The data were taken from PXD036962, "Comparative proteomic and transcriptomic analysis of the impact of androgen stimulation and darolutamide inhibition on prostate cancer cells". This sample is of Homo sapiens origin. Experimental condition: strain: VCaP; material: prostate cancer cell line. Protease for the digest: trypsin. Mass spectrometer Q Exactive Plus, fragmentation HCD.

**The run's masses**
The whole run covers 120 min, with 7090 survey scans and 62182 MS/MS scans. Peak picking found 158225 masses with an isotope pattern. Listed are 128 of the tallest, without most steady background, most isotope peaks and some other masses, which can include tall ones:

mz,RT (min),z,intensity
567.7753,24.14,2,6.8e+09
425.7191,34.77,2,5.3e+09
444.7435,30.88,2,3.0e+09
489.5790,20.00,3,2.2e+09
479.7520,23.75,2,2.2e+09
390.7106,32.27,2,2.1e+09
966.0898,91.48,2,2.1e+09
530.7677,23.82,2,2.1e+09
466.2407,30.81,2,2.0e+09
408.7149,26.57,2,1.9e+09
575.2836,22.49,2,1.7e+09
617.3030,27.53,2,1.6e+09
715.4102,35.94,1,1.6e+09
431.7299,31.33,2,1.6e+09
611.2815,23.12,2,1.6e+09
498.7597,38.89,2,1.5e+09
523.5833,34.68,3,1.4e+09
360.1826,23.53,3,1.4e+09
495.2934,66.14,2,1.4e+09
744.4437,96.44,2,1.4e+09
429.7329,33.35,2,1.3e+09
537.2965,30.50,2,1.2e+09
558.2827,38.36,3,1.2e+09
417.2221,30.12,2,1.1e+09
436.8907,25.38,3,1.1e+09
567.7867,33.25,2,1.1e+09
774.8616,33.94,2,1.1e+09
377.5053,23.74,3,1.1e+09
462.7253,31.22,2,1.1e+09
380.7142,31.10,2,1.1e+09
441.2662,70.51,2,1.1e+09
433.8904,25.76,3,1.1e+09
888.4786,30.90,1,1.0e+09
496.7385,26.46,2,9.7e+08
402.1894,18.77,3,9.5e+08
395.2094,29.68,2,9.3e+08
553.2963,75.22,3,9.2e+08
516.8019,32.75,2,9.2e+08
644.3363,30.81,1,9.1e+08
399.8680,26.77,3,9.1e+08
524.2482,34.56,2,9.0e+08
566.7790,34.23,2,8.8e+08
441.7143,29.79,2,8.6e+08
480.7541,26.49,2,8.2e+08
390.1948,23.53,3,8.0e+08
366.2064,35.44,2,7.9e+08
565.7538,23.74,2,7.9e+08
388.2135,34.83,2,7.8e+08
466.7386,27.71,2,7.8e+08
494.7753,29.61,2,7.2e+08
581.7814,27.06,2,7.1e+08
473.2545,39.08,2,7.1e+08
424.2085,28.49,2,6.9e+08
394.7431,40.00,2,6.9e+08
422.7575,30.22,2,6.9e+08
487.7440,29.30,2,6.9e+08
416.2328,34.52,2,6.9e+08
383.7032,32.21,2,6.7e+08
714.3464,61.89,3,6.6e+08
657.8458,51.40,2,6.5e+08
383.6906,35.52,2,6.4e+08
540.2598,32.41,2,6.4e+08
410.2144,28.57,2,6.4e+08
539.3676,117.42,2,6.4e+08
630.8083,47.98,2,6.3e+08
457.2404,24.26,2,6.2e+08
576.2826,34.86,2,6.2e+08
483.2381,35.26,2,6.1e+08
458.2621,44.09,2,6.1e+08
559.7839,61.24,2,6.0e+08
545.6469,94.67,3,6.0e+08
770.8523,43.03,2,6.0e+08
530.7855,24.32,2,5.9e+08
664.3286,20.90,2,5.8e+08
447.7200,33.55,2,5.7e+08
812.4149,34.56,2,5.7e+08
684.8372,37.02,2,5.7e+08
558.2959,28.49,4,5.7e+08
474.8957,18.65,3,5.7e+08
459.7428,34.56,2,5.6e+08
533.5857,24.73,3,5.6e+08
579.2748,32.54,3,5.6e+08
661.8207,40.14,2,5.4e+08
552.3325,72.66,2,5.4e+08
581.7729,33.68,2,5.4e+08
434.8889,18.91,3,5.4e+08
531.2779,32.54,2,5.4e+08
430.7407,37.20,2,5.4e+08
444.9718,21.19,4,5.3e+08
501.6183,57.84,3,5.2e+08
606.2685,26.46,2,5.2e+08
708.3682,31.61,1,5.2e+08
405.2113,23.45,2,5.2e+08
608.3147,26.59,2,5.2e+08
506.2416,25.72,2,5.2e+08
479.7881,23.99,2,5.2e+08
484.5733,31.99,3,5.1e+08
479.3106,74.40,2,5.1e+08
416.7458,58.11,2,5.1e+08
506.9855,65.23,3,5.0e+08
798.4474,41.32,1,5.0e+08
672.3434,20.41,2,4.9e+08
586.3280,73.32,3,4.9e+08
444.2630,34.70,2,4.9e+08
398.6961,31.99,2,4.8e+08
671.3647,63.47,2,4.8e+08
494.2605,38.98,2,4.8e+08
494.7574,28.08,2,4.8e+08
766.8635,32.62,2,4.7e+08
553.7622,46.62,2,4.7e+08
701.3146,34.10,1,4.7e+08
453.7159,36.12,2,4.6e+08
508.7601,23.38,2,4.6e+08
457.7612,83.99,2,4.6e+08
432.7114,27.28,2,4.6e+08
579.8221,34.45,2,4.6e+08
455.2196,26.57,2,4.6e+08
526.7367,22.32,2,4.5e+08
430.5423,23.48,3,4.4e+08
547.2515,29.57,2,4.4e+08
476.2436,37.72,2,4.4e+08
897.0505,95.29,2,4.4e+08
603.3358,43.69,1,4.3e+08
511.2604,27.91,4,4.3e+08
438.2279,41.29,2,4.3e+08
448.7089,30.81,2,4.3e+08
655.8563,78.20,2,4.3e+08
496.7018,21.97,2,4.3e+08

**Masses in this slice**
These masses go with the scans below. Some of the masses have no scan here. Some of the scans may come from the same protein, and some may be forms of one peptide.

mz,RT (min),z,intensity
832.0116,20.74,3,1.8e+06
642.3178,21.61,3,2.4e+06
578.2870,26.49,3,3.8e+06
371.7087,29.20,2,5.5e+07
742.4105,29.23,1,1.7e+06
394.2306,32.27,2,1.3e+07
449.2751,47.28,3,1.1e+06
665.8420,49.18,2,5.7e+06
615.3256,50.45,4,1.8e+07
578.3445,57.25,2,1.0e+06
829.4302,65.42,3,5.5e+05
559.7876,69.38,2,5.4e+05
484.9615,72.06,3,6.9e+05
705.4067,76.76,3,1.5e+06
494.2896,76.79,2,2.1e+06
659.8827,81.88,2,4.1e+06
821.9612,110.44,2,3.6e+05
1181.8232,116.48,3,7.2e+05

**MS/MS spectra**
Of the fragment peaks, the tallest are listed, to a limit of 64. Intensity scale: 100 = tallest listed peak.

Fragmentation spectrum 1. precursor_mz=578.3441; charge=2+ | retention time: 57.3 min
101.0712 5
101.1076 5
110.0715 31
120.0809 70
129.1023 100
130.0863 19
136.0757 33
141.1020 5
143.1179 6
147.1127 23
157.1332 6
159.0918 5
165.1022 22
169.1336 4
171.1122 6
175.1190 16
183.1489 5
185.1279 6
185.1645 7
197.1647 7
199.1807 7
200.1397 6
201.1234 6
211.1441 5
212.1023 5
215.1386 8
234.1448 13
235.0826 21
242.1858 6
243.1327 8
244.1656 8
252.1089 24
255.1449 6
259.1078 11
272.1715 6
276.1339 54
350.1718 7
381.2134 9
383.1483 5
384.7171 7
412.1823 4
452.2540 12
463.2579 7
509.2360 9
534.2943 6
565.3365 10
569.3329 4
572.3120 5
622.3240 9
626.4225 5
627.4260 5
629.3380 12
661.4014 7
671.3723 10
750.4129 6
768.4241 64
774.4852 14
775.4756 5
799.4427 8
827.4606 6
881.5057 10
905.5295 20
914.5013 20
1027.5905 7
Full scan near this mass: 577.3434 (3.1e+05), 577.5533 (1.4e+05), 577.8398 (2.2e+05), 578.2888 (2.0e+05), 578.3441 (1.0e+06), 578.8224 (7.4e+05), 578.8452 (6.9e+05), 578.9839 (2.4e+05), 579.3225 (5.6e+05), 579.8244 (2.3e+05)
Plausible peptides:
1. KLSYVIAFSK 99%
Fragment matches:
* 101.1076 = a1
* 120.0809 = imm F
* 129.1023 = y1-H2O
* 130.0863 = y1-NH3
* 136.0757 = imm Y
* 147.1127 = y1
* 234.1448 = y2
* 242.1858 = b2
* 350.1718 = int. SYV
* 381.2134 = y3
* 452.2540 = y4
* 463.2579 = int. LSYV
* 565.3365 = y5
* 569.3329 = p-H2O²⁺
* 775.4756 = b7
* 827.4606 = y7
* 905.5295 = b8-NH3
* 914.5013 = y8
* 1027.5905 = y9

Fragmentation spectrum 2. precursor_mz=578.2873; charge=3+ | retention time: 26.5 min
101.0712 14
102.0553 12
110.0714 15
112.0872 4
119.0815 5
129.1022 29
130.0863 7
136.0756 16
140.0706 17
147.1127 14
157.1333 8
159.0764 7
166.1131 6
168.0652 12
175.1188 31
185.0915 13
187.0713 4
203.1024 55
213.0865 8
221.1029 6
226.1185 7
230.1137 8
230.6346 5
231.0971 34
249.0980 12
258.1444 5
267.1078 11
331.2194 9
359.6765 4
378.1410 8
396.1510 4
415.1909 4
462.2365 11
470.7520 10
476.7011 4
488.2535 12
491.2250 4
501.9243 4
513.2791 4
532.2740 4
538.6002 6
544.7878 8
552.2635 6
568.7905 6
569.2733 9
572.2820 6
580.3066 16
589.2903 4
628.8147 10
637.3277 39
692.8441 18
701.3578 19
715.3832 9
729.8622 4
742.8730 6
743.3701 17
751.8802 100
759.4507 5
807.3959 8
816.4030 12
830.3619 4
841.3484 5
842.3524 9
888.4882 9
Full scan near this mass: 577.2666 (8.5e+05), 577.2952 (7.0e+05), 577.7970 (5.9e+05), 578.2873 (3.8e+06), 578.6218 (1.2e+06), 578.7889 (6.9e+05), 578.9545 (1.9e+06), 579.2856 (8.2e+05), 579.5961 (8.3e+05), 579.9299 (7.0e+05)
Plausible peptides:
1. TETQNALKEEEERR 99%
Fragment matches:
* 101.0712 = imm Q
* 102.0553 = imm E
* 112.0872 = imm R-NH3
* 166.1131 = y2²⁺
* 175.1188 = y1
* 203.1024 = a2
* 213.0865 = b2-H2O
* 230.1137 = int. TQ
* 230.6346 = y3²⁺
* 231.0971 = b2
* 258.1444 = int. KE
* 331.2194 = y2
* 359.6765 = y5²⁺
* 415.1909 = y6-H2O²⁺
* 544.7878 = y8²⁺
* 572.2820 = p-H2O³⁺
* 580.3066 = y9²⁺
* 628.8147 = y10-NH3²⁺
* 637.3277 = y10²⁺
* 692.8441 = y11-NH3²⁺
* 701.3578 = y11²⁺
* 742.8730 = y12-H2O²⁺
* 743.3701 = y12-NH3²⁺
* 751.8802 = y12²⁺
* 807.3959 = y13-H2O²⁺
* 816.4030 = y13²⁺
* 830.3619 = y6-NH3

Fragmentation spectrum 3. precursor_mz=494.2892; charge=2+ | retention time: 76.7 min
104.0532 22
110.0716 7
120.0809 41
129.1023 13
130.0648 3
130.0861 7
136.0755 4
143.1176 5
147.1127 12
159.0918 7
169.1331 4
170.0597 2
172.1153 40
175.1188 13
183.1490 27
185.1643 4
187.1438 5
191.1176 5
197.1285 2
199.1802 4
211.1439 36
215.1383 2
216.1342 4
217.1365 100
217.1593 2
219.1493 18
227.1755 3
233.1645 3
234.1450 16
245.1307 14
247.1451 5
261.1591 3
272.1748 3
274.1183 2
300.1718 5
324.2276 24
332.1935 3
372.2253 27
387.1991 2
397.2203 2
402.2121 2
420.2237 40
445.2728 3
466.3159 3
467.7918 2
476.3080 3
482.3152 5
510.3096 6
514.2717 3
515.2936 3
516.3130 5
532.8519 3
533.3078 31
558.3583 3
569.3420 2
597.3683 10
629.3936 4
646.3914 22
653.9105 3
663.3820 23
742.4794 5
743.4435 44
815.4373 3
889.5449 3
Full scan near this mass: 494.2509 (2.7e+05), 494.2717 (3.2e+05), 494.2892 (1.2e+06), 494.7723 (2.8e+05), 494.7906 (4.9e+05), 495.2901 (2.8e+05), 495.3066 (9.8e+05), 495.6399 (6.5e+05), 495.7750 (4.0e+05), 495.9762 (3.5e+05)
Plausible peptides:
1. MLPLIWSK 99%
Fragment matches:
* 104.0532 = imm M
* 129.1023 = y1-H2O
* 130.0861 = y1-NH3
* 147.1127 = y1
* 159.0918 = imm W
* 183.1490 = int. LP-CO
* 199.1802 = int. LI-CO
* 211.1439 = int. LP
* 216.1342 = y2-H2O
* 217.1365 = a2
* 227.1755 = int. LI
* 234.1450 = y2
* 245.1307 = b2
* 272.1748 = int. IW-CO
* 274.1183 = int. WS
* 300.1718 = int. IW
* 324.2276 = int. LPL
* 372.2253 = y6²⁺
* 387.1991 = int. IWS
* 402.2121 = y3-H2O
* 420.2237 = y3
* 510.3096 = int. PLIW
* 515.2936 = y4-H2O
* 533.3078 = y4
* 646.3914 = y5
* 743.4435 = y6

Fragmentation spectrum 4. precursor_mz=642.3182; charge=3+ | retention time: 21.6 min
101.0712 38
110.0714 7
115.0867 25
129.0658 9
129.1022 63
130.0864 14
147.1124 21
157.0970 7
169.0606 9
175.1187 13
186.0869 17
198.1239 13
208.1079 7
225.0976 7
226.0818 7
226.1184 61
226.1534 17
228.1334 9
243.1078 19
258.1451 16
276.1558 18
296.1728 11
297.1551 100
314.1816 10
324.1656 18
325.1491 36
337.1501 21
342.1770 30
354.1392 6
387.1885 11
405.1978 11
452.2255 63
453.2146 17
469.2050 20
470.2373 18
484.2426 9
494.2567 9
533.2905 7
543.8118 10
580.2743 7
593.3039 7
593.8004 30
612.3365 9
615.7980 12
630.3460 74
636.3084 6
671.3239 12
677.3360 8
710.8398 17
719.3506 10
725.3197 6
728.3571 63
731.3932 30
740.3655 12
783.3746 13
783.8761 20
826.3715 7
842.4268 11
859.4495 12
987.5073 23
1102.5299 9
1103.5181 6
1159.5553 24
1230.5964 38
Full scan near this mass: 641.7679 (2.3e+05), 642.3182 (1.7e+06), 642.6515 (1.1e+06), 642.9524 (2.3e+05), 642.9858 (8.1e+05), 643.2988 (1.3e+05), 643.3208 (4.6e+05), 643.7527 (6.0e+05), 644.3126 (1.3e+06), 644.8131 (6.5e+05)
Plausible peptides:
1. QGGVQPQAGDGAQTPKEEK 99%
Fragment matches:
* 101.0712 = a1
* 129.0658 = int. AG
* 129.1022 = y1-H2O
* 130.0864 = y1-NH3
* 147.1124 = y1
* 157.0970 = int. GV
* 169.0606 = b2-NH3
* 186.0869 = b2
* 198.1239 = int. QP-CO
* 225.0976 = b3-H2O
* 226.0818 = b3-NH3
* 226.1184 = int. QP
* 226.1534 = int. PK
* 228.1334 = int. VQ
* 243.1078 = b3
* 258.1451 = y2-H2O
* 276.1558 = y2
* 297.1551 = int. PQA
* 314.1816 = a4
* 324.1656 = b4-H2O
* 325.1491 = b4-NH3
* 342.1770 = b4
* 387.1885 = y3-H2O
* 405.1978 = y3
* 452.2255 = b5-H2O
* 453.2146 = b5-NH3
* 469.2050 = int. PQAGD
* 470.2373 = b5
* 484.2426 = int. PKEE
* 494.2567 = y9²⁺
* 533.2905 = y4
* 580.2743 = y11²⁺
* 612.3365 = y5-H2O
* 615.7980 = y12²⁺
* 630.3460 = y5
* 636.3084 = p-H2O³⁺
* 671.3239 = y13-NH3²⁺
* 677.3360 = b7-H2O
* 719.3506 = y14-H2O²⁺
* 728.3571 = y14²⁺
* 731.3932 = y6
* 783.3746 = y15-H2O²⁺
* 783.8761 = y15-NH3²⁺
* 842.4268 = y7-NH3
* 859.4495 = y7
* 987.5073 = y9
* 1102.5299 = y10
* 1159.5553 = y11
* 1230.5964 = y12

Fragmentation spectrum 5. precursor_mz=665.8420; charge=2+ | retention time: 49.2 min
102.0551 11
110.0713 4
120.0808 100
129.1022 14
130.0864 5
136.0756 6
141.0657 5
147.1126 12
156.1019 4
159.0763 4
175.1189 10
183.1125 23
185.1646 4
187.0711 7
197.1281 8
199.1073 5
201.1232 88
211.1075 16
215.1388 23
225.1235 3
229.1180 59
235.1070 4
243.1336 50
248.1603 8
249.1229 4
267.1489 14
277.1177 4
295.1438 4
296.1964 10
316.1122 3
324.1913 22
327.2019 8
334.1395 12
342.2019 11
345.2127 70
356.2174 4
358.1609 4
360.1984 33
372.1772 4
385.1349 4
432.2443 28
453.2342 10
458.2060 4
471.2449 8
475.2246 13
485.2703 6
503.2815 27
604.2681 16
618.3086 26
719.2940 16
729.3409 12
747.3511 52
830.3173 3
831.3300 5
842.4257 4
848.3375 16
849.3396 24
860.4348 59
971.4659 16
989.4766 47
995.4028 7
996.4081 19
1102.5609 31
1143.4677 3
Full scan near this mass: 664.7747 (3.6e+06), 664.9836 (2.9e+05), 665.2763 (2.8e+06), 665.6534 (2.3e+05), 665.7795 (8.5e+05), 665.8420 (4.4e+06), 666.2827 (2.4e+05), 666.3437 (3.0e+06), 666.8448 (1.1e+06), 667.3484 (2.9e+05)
Plausible peptides:
1. EVIEIEDASPTK 99%
Fragment matches:
* 102.0551 = a1
* 129.1022 = y1-H2O
* 130.0864 = y1-NH3
* 141.0657 = int. AS-H2O
* 147.1126 = y1
* 159.0763 = int. AS
* 187.0711 = int. DA
* 199.1073 = int. PT
* 201.1232 = a2
* 211.1075 = b2-H2O
* 215.1388 = int. IE-CO
* 225.1235 = int. IE-H2O
* 229.1180 = b2
* 243.1336 = int. IE
* 248.1603 = y2
* 316.1122 = int. EDA
* 324.1913 = b3-H2O
* 327.2019 = y3-H2O
* 342.2019 = b3
* 345.2127 = y3
* 356.2174 = int. IEI
* 358.1609 = int. IED
* 372.1772 = int. EIE
* 432.2443 = y4
* 453.2342 = b4-H2O
* 471.2449 = b4
* 485.2703 = y5-H2O
* 503.2815 = y5
* 618.3086 = y6
* 729.3409 = y7-H2O
* 747.3511 = y7
* 842.4257 = y8-H2O
* 860.4348 = y8
* 971.4659 = y9-H2O
* 989.4766 = y9
* 1102.5609 = y10

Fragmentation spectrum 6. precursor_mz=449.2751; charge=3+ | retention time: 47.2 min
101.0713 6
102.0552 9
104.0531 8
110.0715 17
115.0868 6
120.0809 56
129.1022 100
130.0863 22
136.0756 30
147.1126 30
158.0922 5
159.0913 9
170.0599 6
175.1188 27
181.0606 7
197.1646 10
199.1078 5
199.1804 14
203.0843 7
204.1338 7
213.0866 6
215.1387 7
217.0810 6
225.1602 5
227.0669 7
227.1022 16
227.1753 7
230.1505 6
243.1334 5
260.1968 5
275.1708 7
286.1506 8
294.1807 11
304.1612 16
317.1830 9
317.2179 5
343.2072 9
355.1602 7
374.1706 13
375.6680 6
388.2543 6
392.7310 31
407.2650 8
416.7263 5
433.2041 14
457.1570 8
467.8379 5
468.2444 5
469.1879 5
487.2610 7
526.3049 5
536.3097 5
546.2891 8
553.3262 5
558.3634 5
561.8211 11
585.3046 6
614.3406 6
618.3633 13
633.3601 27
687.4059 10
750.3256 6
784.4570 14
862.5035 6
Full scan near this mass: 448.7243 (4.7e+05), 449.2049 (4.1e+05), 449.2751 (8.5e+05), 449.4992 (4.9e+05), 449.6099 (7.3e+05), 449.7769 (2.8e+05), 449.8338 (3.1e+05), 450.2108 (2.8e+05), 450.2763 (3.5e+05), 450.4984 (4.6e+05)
Plausible peptides:
1. KLLETKPEFLK 99%
Fragment matches:
* 102.0552 = imm E
* 120.0809 = imm F
* 129.1022 = y1-H2O
* 130.0863 = y1-NH3
* 147.1126 = y1
* 204.1338 = y3²⁺
* 225.1602 = b2-NH3
* 260.1968 = y2
* 317.1830 = y5²⁺
* 374.1706 = int. PEF
* 407.2650 = y3
* 536.3097 = y4
* 633.3601 = y5
* 862.5035 = y7

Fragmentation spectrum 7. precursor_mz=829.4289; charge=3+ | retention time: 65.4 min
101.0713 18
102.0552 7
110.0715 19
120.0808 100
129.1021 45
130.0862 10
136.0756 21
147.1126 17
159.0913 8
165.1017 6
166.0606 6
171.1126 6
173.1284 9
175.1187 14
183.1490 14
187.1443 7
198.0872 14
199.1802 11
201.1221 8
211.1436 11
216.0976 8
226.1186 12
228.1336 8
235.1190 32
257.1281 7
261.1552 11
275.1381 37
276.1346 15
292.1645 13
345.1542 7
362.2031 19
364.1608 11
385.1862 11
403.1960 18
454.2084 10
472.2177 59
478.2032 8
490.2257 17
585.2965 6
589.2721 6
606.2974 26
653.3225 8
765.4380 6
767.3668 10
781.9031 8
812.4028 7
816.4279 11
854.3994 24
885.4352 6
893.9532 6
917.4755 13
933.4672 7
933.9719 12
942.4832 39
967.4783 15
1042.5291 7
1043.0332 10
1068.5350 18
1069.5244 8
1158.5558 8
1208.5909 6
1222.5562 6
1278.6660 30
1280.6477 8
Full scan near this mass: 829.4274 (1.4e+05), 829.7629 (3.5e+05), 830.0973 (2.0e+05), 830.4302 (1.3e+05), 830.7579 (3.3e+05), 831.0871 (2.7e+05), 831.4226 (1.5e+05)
Plausible peptides:
1. (fo)-VFQSLPHENKPLTLSNYQTNK 85%
Fragment matches:
* 101.0713 = imm Q
* 102.0552 = imm E
* 110.0715 = imm H
* 120.0808 = imm F
* 129.1021 = y1-H2O
* 130.0862 = y1-NH3
* 136.0756 = imm Y
* 147.1126 = y1
* 173.1284 = int. SL-CO
* 183.1490 = int. LP-CO
* 198.0872 = int. QS-H2O
* 201.1221 = int. SL
* 211.1436 = int. LP
* 216.0976 = int. QS
* 235.1190 = int. PH
* 257.1281 = b2-H2O
* 261.1552 = y2
* 275.1381 = b2
* 276.1346 = int. FQ
* 362.2031 = y3
* 364.1608 = int. PHE
* 385.1862 = b3-H2O
* 403.1960 = b3
* 472.2177 = b4-H2O
* 478.2032 = int. PHEN
* 490.2257 = b4
* 585.2965 = b5-H2O
* 606.2974 = int. PHENK
* 653.3225 = y5
* 767.3668 = y6
* 816.4279 = y14-H2O²⁺
* 854.3994 = y7
* 885.4352 = y15-NH3²⁺
* 893.9532 = y15²⁺
* 917.4755 = b16²⁺
* 933.4672 = y16-H2O²⁺
* 933.9719 = y16-NH3²⁺
* 942.4832 = y16²⁺
* 967.4783 = y8
* 1042.5291 = y18²⁺
* 1043.0332 = y18²⁺+i
* 1068.5350 = y9
* 1208.5909 = b10
* 1278.6660 = y11

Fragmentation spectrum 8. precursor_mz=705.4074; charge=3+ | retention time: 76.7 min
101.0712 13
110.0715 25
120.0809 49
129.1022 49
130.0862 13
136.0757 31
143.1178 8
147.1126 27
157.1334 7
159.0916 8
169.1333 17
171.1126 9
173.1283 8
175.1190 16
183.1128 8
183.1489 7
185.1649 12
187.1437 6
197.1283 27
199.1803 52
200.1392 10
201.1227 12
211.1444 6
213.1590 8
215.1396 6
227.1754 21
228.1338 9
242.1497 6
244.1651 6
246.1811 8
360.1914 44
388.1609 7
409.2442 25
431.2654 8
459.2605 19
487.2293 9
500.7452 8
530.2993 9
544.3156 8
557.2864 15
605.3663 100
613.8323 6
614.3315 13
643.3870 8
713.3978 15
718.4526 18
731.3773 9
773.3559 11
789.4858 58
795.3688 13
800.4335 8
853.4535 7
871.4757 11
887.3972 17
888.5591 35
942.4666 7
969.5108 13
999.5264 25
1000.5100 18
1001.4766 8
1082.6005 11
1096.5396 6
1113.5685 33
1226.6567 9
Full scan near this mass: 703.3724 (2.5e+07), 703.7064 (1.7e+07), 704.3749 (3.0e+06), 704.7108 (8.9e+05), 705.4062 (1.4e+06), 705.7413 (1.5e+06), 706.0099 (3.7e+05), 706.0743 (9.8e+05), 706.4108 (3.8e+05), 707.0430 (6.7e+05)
Plausible peptides:
1. LLSYHVSAQNLVAIPVYVK 99%
Fragment matches:
* 101.0712 = imm Q
* 110.0715 = imm H
* 129.1022 = y1-H2O
* 130.0862 = y1-NH3
* 136.0757 = imm Y
* 143.1178 = int. VA-CO
* 147.1126 = y1
* 169.1333 = int. PV-CO
* 171.1126 = int. VA
* 173.1283 = int. LS-CO
* 183.1128 = int. LS-H2O
* 183.1489 = int. IP-CO
* 185.1649 = int. LV-CO
* 197.1283 = int. PV
* 199.1803 = a2
* 200.1392 = int. NL-CO
* 201.1227 = int. LS
* 211.1444 = int. IP
* 213.1590 = int. LV
* 227.1754 = b2
* 228.1338 = int. NL
* 246.1811 = y2
* 360.1914 = int. PVY
* 388.1609 = int. SYH
* 409.2442 = y3
* 459.2605 = b4-H2O
* 487.2293 = int. SYHV
* 557.2864 = b10²⁺
* 605.3663 = y5
* 613.8323 = b11²⁺
* 614.3315 = b5
* 713.3978 = b6
* 718.4526 = y6
* 789.4858 = y7
* 800.4335 = b7
* 853.4535 = b8-H2O
* 871.4757 = b8
* 888.5591 = y8
* 999.5264 = b9
* 1096.5396 = b10-NH3
* 1113.5685 = b10
* 1226.6567 = b11

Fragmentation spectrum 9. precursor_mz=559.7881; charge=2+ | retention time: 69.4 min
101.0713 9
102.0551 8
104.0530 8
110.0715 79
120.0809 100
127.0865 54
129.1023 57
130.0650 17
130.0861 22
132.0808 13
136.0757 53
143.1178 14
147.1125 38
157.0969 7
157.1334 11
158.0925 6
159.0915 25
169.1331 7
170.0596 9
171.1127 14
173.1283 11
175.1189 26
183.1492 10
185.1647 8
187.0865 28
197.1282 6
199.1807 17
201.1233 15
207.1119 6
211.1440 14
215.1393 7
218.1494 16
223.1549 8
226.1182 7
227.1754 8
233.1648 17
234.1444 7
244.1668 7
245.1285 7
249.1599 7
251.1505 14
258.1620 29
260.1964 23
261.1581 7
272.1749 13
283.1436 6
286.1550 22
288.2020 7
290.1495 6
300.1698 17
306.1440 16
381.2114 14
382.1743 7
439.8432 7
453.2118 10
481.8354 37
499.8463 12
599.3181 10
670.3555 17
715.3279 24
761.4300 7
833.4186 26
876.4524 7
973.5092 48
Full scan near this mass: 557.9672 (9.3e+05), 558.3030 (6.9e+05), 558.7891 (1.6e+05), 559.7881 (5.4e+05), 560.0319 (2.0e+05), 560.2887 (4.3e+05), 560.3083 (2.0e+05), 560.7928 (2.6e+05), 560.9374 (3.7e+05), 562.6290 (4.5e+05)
Plausible peptides:
1. VWYAAFYAK 99%
Fragment matches:
* 120.0809 = imm F
* 129.1023 = y1-H2O
* 130.0861 = y1-NH3
* 136.0757 = imm Y
* 147.1125 = y1
* 159.0915 = imm W
* 201.1233 = y2-NH3
* 218.1494 = y2
* 258.1620 = a2
* 286.1550 = b2
* 290.1495 = int. AAF
* 306.1440 = int. YAA
* 381.2114 = y3
* 382.1743 = int. AFY
* 453.2118 = int. YAAF
* 599.3181 = y5
* 670.3555 = y6
* 833.4186 = y7

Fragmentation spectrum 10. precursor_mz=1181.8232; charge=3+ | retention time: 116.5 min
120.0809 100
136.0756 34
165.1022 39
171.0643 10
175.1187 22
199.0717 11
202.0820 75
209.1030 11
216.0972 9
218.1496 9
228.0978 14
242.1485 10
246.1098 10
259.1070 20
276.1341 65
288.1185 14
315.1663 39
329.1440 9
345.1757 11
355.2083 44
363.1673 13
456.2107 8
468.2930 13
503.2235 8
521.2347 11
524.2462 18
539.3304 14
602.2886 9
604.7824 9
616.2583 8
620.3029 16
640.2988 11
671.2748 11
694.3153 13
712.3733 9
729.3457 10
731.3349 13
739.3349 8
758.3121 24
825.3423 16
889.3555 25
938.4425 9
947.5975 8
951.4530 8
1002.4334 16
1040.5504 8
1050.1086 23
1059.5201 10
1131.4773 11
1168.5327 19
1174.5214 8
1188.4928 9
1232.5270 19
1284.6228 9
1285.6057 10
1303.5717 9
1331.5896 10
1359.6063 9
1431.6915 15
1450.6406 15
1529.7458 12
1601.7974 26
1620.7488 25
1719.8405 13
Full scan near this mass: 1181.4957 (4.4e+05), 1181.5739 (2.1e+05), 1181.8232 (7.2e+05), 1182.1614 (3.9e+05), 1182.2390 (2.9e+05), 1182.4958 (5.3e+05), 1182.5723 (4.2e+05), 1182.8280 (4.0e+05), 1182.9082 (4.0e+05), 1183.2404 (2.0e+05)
Plausible peptides: no confident match

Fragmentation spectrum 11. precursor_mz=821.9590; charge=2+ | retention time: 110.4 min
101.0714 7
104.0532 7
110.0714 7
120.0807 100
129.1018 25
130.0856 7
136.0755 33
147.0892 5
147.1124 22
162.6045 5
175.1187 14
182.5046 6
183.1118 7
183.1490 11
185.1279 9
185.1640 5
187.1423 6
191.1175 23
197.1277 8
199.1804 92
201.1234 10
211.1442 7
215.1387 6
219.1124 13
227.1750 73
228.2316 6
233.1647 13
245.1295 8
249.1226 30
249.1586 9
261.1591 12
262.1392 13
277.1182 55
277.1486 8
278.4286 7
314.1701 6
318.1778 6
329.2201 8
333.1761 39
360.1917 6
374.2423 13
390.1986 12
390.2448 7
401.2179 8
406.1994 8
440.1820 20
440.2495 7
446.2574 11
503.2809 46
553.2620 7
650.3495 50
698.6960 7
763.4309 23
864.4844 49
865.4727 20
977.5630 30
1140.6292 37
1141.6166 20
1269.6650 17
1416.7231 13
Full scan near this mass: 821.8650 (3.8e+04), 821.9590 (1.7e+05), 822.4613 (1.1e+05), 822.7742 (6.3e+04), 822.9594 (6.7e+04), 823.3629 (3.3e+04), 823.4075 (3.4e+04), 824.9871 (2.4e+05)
Plausible peptides:
1. LLFEYLTLFGIADK 99%
Fragment matches:
* 120.0807 = imm F
* 129.1018 = y1-H2O
* 130.0856 = y1-NH3
* 136.0755 = imm Y
* 147.1124 = y1
* 185.1279 = int. IA
* 187.1423 = int. LT-CO
* 197.1277 = int. LT-H2O
* 199.1804 = a2
* 215.1387 = int. LT
* 227.1750 = b2
* 233.1647 = int. LF-CO
* 249.1226 = int. FE-CO
* 261.1591 = int. LF
* 262.1392 = y2
* 277.1182 = int. FE
* 318.1778 = int. LFG
* 333.1761 = y3
* 374.2423 = b3
* 390.1986 = int. LFE
* 440.1820 = int. FEY
* 446.2574 = y4
* 503.2809 = b4
* 553.2620 = int. LFEY
* 650.3495 = y6
* 763.4309 = y7
* 864.4844 = y8
* 977.5630 = y9
* 1140.6292 = b9
* 1269.6650 = y11
* 1416.7231 = y12

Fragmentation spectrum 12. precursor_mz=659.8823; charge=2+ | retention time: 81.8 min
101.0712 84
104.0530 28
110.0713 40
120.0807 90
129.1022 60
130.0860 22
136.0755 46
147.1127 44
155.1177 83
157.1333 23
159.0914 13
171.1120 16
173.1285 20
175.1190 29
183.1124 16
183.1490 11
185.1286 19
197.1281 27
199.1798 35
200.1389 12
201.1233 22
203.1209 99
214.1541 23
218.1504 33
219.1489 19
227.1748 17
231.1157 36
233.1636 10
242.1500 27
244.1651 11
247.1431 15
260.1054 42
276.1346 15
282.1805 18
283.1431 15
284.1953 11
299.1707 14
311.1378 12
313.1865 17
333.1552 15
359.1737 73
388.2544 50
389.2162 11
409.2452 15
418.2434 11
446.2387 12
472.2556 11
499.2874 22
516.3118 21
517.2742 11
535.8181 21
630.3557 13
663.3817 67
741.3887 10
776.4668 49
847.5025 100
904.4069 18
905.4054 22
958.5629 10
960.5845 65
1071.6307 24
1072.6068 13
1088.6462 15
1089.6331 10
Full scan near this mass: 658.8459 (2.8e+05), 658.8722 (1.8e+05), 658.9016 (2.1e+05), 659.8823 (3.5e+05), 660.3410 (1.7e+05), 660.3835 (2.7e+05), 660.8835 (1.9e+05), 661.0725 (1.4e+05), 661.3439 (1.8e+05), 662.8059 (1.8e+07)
Plausible peptides:
1. VMQLALFQGIAK 99%
Fragment matches:
* 101.0712 = imm Q
* 104.0530 = imm M
* 120.0807 = imm F
* 129.1022 = y1-H2O
* 130.0860 = y1-NH3
* 147.1127 = y1
* 157.1333 = int. LA-CO
* 171.1120 = int. GI
* 185.1286 = int. LA
* 200.1389 = y2-H2O
* 201.1233 = y2-NH3
* 203.1209 = a2
* 214.1541 = int. QL-CO
* 218.1504 = y2
* 231.1157 = b2
* 242.1500 = int. QL
* 260.1054 = int. MQ
* 276.1346 = int. FQ
* 299.1707 = int. QGI
* 313.1865 = int. QLA
* 333.1552 = int. FQG
* 359.1737 = b3
* 388.2544 = y4
* 389.2162 = int. LFQ
* 446.2387 = int. LFQG
* 472.2556 = b4
* 499.2874 = y5-NH3
* 516.3118 = y5
* 663.3817 = y6
* 776.4668 = y7
* 847.5025 = y8
* 960.5845 = y9
* 1088.6462 = y10

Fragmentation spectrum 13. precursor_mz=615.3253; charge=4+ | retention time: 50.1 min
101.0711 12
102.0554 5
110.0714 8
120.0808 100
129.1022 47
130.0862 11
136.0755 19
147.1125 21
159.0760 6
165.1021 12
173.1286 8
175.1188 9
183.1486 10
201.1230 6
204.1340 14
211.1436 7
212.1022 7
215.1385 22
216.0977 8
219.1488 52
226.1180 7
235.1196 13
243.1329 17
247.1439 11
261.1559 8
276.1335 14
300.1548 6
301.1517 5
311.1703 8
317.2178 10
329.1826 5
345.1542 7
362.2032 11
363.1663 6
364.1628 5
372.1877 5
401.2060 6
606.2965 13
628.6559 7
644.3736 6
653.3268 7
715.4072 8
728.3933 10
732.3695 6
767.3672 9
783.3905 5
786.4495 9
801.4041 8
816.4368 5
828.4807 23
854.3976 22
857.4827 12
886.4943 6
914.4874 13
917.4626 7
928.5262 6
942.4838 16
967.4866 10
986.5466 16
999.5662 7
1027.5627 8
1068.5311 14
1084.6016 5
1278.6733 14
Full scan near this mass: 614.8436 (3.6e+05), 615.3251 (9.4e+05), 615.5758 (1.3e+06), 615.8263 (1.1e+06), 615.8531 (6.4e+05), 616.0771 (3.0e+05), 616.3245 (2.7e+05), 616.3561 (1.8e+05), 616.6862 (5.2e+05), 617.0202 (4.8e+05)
Compared with scan 7, the neutral mass is about 27.99 Da lighter. The peaks in common include that scan's y3, y5, y6, y7, y8, y9, y11 and y16²⁺. Moved by the same mass: scan 7's b2 to 247.1439.
Plausible peptides:
1. VFQSLPHENKPLTLSNYQTNK 99%
Fragment matches:
* 101.0711 = imm Q
* 102.0554 = imm E
* 110.0714 = imm H
* 120.0808 = imm F
* 129.1022 = y1-H2O
* 130.0862 = y1-NH3
* 136.0755 = imm Y
* 147.1125 = y1
* 173.1286 = int. SL-CO
* 183.1486 = int. LP-CO
* 201.1230 = int. SL
* 211.1436 = int. LP
* 215.1385 = int. LT
* 216.0977 = int. QS
* 219.1488 = a2
* 235.1196 = int. PH
* 247.1439 = b2
* 261.1559 = y2
* 276.1335 = int. FQ
* 311.1703 = int. QSL-H2O
* 329.1826 = int. QSL
* 345.1542 = int. FQS-H2O
* 362.2032 = y3
* 363.1663 = int. FQS
* 364.1628 = int. PHE
* 372.1877 = int. ENK
* 606.2965 = int. PHENK
* 628.6559 = y16³⁺
* 653.3268 = y5
* 767.3672 = y6
* 854.3976 = y7
* 942.4838 = y16²⁺
* 967.4866 = y8
* 1068.5311 = y9
* 1278.6733 = y11

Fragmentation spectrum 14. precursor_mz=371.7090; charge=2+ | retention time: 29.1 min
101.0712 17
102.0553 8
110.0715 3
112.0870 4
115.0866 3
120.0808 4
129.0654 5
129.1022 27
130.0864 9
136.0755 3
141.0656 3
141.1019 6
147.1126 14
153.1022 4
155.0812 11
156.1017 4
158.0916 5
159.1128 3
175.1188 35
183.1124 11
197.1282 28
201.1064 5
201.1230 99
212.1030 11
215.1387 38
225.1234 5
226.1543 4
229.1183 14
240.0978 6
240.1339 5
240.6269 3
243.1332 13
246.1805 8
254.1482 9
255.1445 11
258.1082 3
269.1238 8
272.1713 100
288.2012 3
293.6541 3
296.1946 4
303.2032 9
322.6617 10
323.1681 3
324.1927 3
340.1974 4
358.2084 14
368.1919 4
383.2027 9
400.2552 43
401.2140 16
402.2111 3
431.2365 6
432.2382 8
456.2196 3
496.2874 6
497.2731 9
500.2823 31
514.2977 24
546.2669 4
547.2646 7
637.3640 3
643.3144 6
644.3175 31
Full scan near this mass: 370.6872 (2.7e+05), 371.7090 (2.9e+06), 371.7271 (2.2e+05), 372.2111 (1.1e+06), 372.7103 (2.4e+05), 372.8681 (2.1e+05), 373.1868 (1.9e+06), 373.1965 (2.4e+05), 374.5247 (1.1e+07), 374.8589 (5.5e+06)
Plausible peptides:
1. DLNPGVK 99%
Fragment matches:
* 129.1022 = y1-H2O
* 130.0864 = y1-NH3
* 147.1126 = y1
* 201.1230 = a2
* 229.1183 = b2
* 246.1805 = y2
* 254.1482 = int. PGV
* 269.1238 = int. NPG
* 303.2032 = y3
* 368.1919 = int. NPGV
* 400.2552 = y4
* 497.2731 = y5-NH3
* 514.2977 = y5

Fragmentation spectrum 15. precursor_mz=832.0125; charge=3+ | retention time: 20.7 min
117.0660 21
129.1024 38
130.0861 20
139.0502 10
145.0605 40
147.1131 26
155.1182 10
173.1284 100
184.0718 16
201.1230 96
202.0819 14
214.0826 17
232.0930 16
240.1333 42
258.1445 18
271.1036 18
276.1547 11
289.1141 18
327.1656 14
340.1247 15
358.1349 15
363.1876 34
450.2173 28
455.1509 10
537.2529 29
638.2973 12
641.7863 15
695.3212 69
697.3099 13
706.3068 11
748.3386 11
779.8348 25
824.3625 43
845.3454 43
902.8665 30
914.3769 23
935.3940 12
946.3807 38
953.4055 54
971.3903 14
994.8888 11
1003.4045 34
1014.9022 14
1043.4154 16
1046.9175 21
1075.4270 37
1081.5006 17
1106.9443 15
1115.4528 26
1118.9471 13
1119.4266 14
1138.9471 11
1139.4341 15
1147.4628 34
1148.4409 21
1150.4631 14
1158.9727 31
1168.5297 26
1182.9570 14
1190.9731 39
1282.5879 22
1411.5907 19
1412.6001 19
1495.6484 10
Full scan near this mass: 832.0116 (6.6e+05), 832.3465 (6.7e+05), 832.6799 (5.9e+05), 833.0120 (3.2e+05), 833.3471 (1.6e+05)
Plausible peptides:
1. ISGSGSNSDMM(ox)ENSKEEGTSSSEK 80%
2. ISGSGSNSDM(ox)MENSKEEGTSSSEK 15%
The site of the modification is ambiguous.
Fragment matches for the leading candidate:
* 117.0660 = int. SG-CO
* 129.1024 = y1-H2O
* 130.0861 = y1-NH3
* 145.0605 = int. SG
* 147.1131 = y1
* 173.1284 = a2
* 184.0718 = int. SN-H2O
* 201.1230 = b2
* 202.0819 = int. SN
* 214.0826 = int. SGS-H2O
* 232.0930 = int. SGS
* 240.1333 = b3-H2O
* 258.1445 = b3
* 271.1036 = int. SNS-H2O
* 276.1547 = y2
* 289.1141 = int. SNS
* 327.1656 = b4-H2O
* 363.1876 = y3
* 450.2173 = y4
* 537.2529 = y5
* 638.2973 = y6
* 641.7863 = y12²⁺
* 695.3212 = y7
* 697.3099 = y13-H2O²⁺
* 706.3068 = y13²⁺
* 779.8348 = y14²⁺
* 824.3625 = y8
* 845.3454 = y15²⁺
* 902.8665 = y16²⁺
* 914.3769 = y17-CH4SO²⁺
* 935.3940 = y9-H2O
* 946.3807 = y17²⁺
* 953.4055 = y9
* 994.8888 = y18-NH3²⁺
* 1003.4045 = y18²⁺
* 1046.9175 = y19²⁺
* 1075.4270 = y20²⁺
* 1081.5006 = y10
* 1115.4528 = y22-CH4SO²⁺
* 1118.9471 = y21²⁺
* 1138.9471 = y22-NH3²⁺
* 1147.4628 = y22²⁺
* 1158.9727 = y23-CH4SO²⁺
* 1168.5297 = y11
* 1190.9731 = y23²⁺
* 1282.5879 = y12

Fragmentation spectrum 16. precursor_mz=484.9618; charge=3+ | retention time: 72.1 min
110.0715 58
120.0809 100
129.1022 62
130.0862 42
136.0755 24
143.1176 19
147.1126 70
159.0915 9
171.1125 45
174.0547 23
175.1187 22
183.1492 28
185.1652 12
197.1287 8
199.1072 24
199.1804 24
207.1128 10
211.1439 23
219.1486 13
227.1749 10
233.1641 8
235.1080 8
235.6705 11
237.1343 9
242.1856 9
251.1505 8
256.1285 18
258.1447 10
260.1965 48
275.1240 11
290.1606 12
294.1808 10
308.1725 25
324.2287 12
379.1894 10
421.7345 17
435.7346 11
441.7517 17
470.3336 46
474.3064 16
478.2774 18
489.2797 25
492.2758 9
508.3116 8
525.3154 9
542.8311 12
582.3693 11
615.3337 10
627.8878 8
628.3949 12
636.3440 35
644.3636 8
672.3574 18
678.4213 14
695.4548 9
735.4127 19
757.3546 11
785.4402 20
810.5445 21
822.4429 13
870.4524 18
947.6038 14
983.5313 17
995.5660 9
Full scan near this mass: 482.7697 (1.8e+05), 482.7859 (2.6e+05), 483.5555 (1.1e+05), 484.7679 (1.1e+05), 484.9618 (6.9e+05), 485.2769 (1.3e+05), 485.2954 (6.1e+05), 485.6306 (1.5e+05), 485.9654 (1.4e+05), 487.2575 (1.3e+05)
Plausible peptides:
1. (fo)-GIGIHHGGLLPILK 80%
Fragment matches:
* 110.0715 = imm H
* 129.1022 = y1-H2O
* 130.0862 = y1-NH3
* 147.1126 = y1
* 171.1125 = a2
* 199.1072 = b2
* 235.6705 = y4²⁺
* 242.1856 = y2-H2O
* 256.1285 = b3
* 260.1965 = y2
* 308.1725 = int. GIH
* 324.2287 = int. LLP
* 379.1894 = b8²⁺
* 435.7346 = b9²⁺
* 470.3336 = y4
* 474.3064 = y9²⁺
* 492.2758 = b10²⁺
* 542.8311 = y10²⁺
* 627.8878 = y12²⁺
* 628.3949 = y12²⁺+i
* 810.5445 = y8
* 870.4524 = b9
* 947.6038 = y9
* 983.5313 = b10

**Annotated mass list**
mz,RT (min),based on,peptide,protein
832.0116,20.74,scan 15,ISGSGSNSDMM(ox)ENSKEEGTSSSEK (site uncertain),ATRX
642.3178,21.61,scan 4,QGGVQPQAGDGAQTPKEEK,TRIM56
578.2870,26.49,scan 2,TETQNALKEEEERR,ATRX
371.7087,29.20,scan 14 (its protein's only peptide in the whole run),DLNPGVK,LMCD1 (rests on one peptide)
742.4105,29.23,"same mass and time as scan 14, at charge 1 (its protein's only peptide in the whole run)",DLNPGVK,LMCD1 (rests on one peptide)
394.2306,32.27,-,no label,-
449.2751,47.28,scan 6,KLLETKPEFLK,ARHGAP35
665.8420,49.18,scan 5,EVIEIEDASPTK,ATRX
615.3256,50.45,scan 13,VFQSLPHENKPLTLSNYQTNK,CSTB
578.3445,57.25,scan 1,KLSYVIAFSK,NGLY1
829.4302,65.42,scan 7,(fo)-VFQSLPHENKPLTLSNYQTNK,CSTB
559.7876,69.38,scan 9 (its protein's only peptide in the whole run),VWYAAFYAK,PRDM15 (rests on one peptide)
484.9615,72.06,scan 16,(fo)-GIGIHHGGLLPILK (uncertain),"MTREX, if the peptide is right"
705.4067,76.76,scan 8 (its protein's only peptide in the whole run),LLSYHVSAQNLVAIPVYVK,AP3M2 (rests on one peptide)
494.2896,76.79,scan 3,MLPLIWSK,NCAPD2
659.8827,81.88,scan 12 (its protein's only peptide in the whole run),VMQLALFQGIAK,PPWD1 (rests on one peptide)
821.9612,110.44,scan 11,LLFEYLTLFGIADK,HARS2
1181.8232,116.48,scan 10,no label,-

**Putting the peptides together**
- Scans 2, 5 and 15: 3 peptides of Transcriptional regulator ATRX (ATRX, P46100). These scans cover residues 47-70, 1491-1504 and 1519-1530 of its 2492 residues.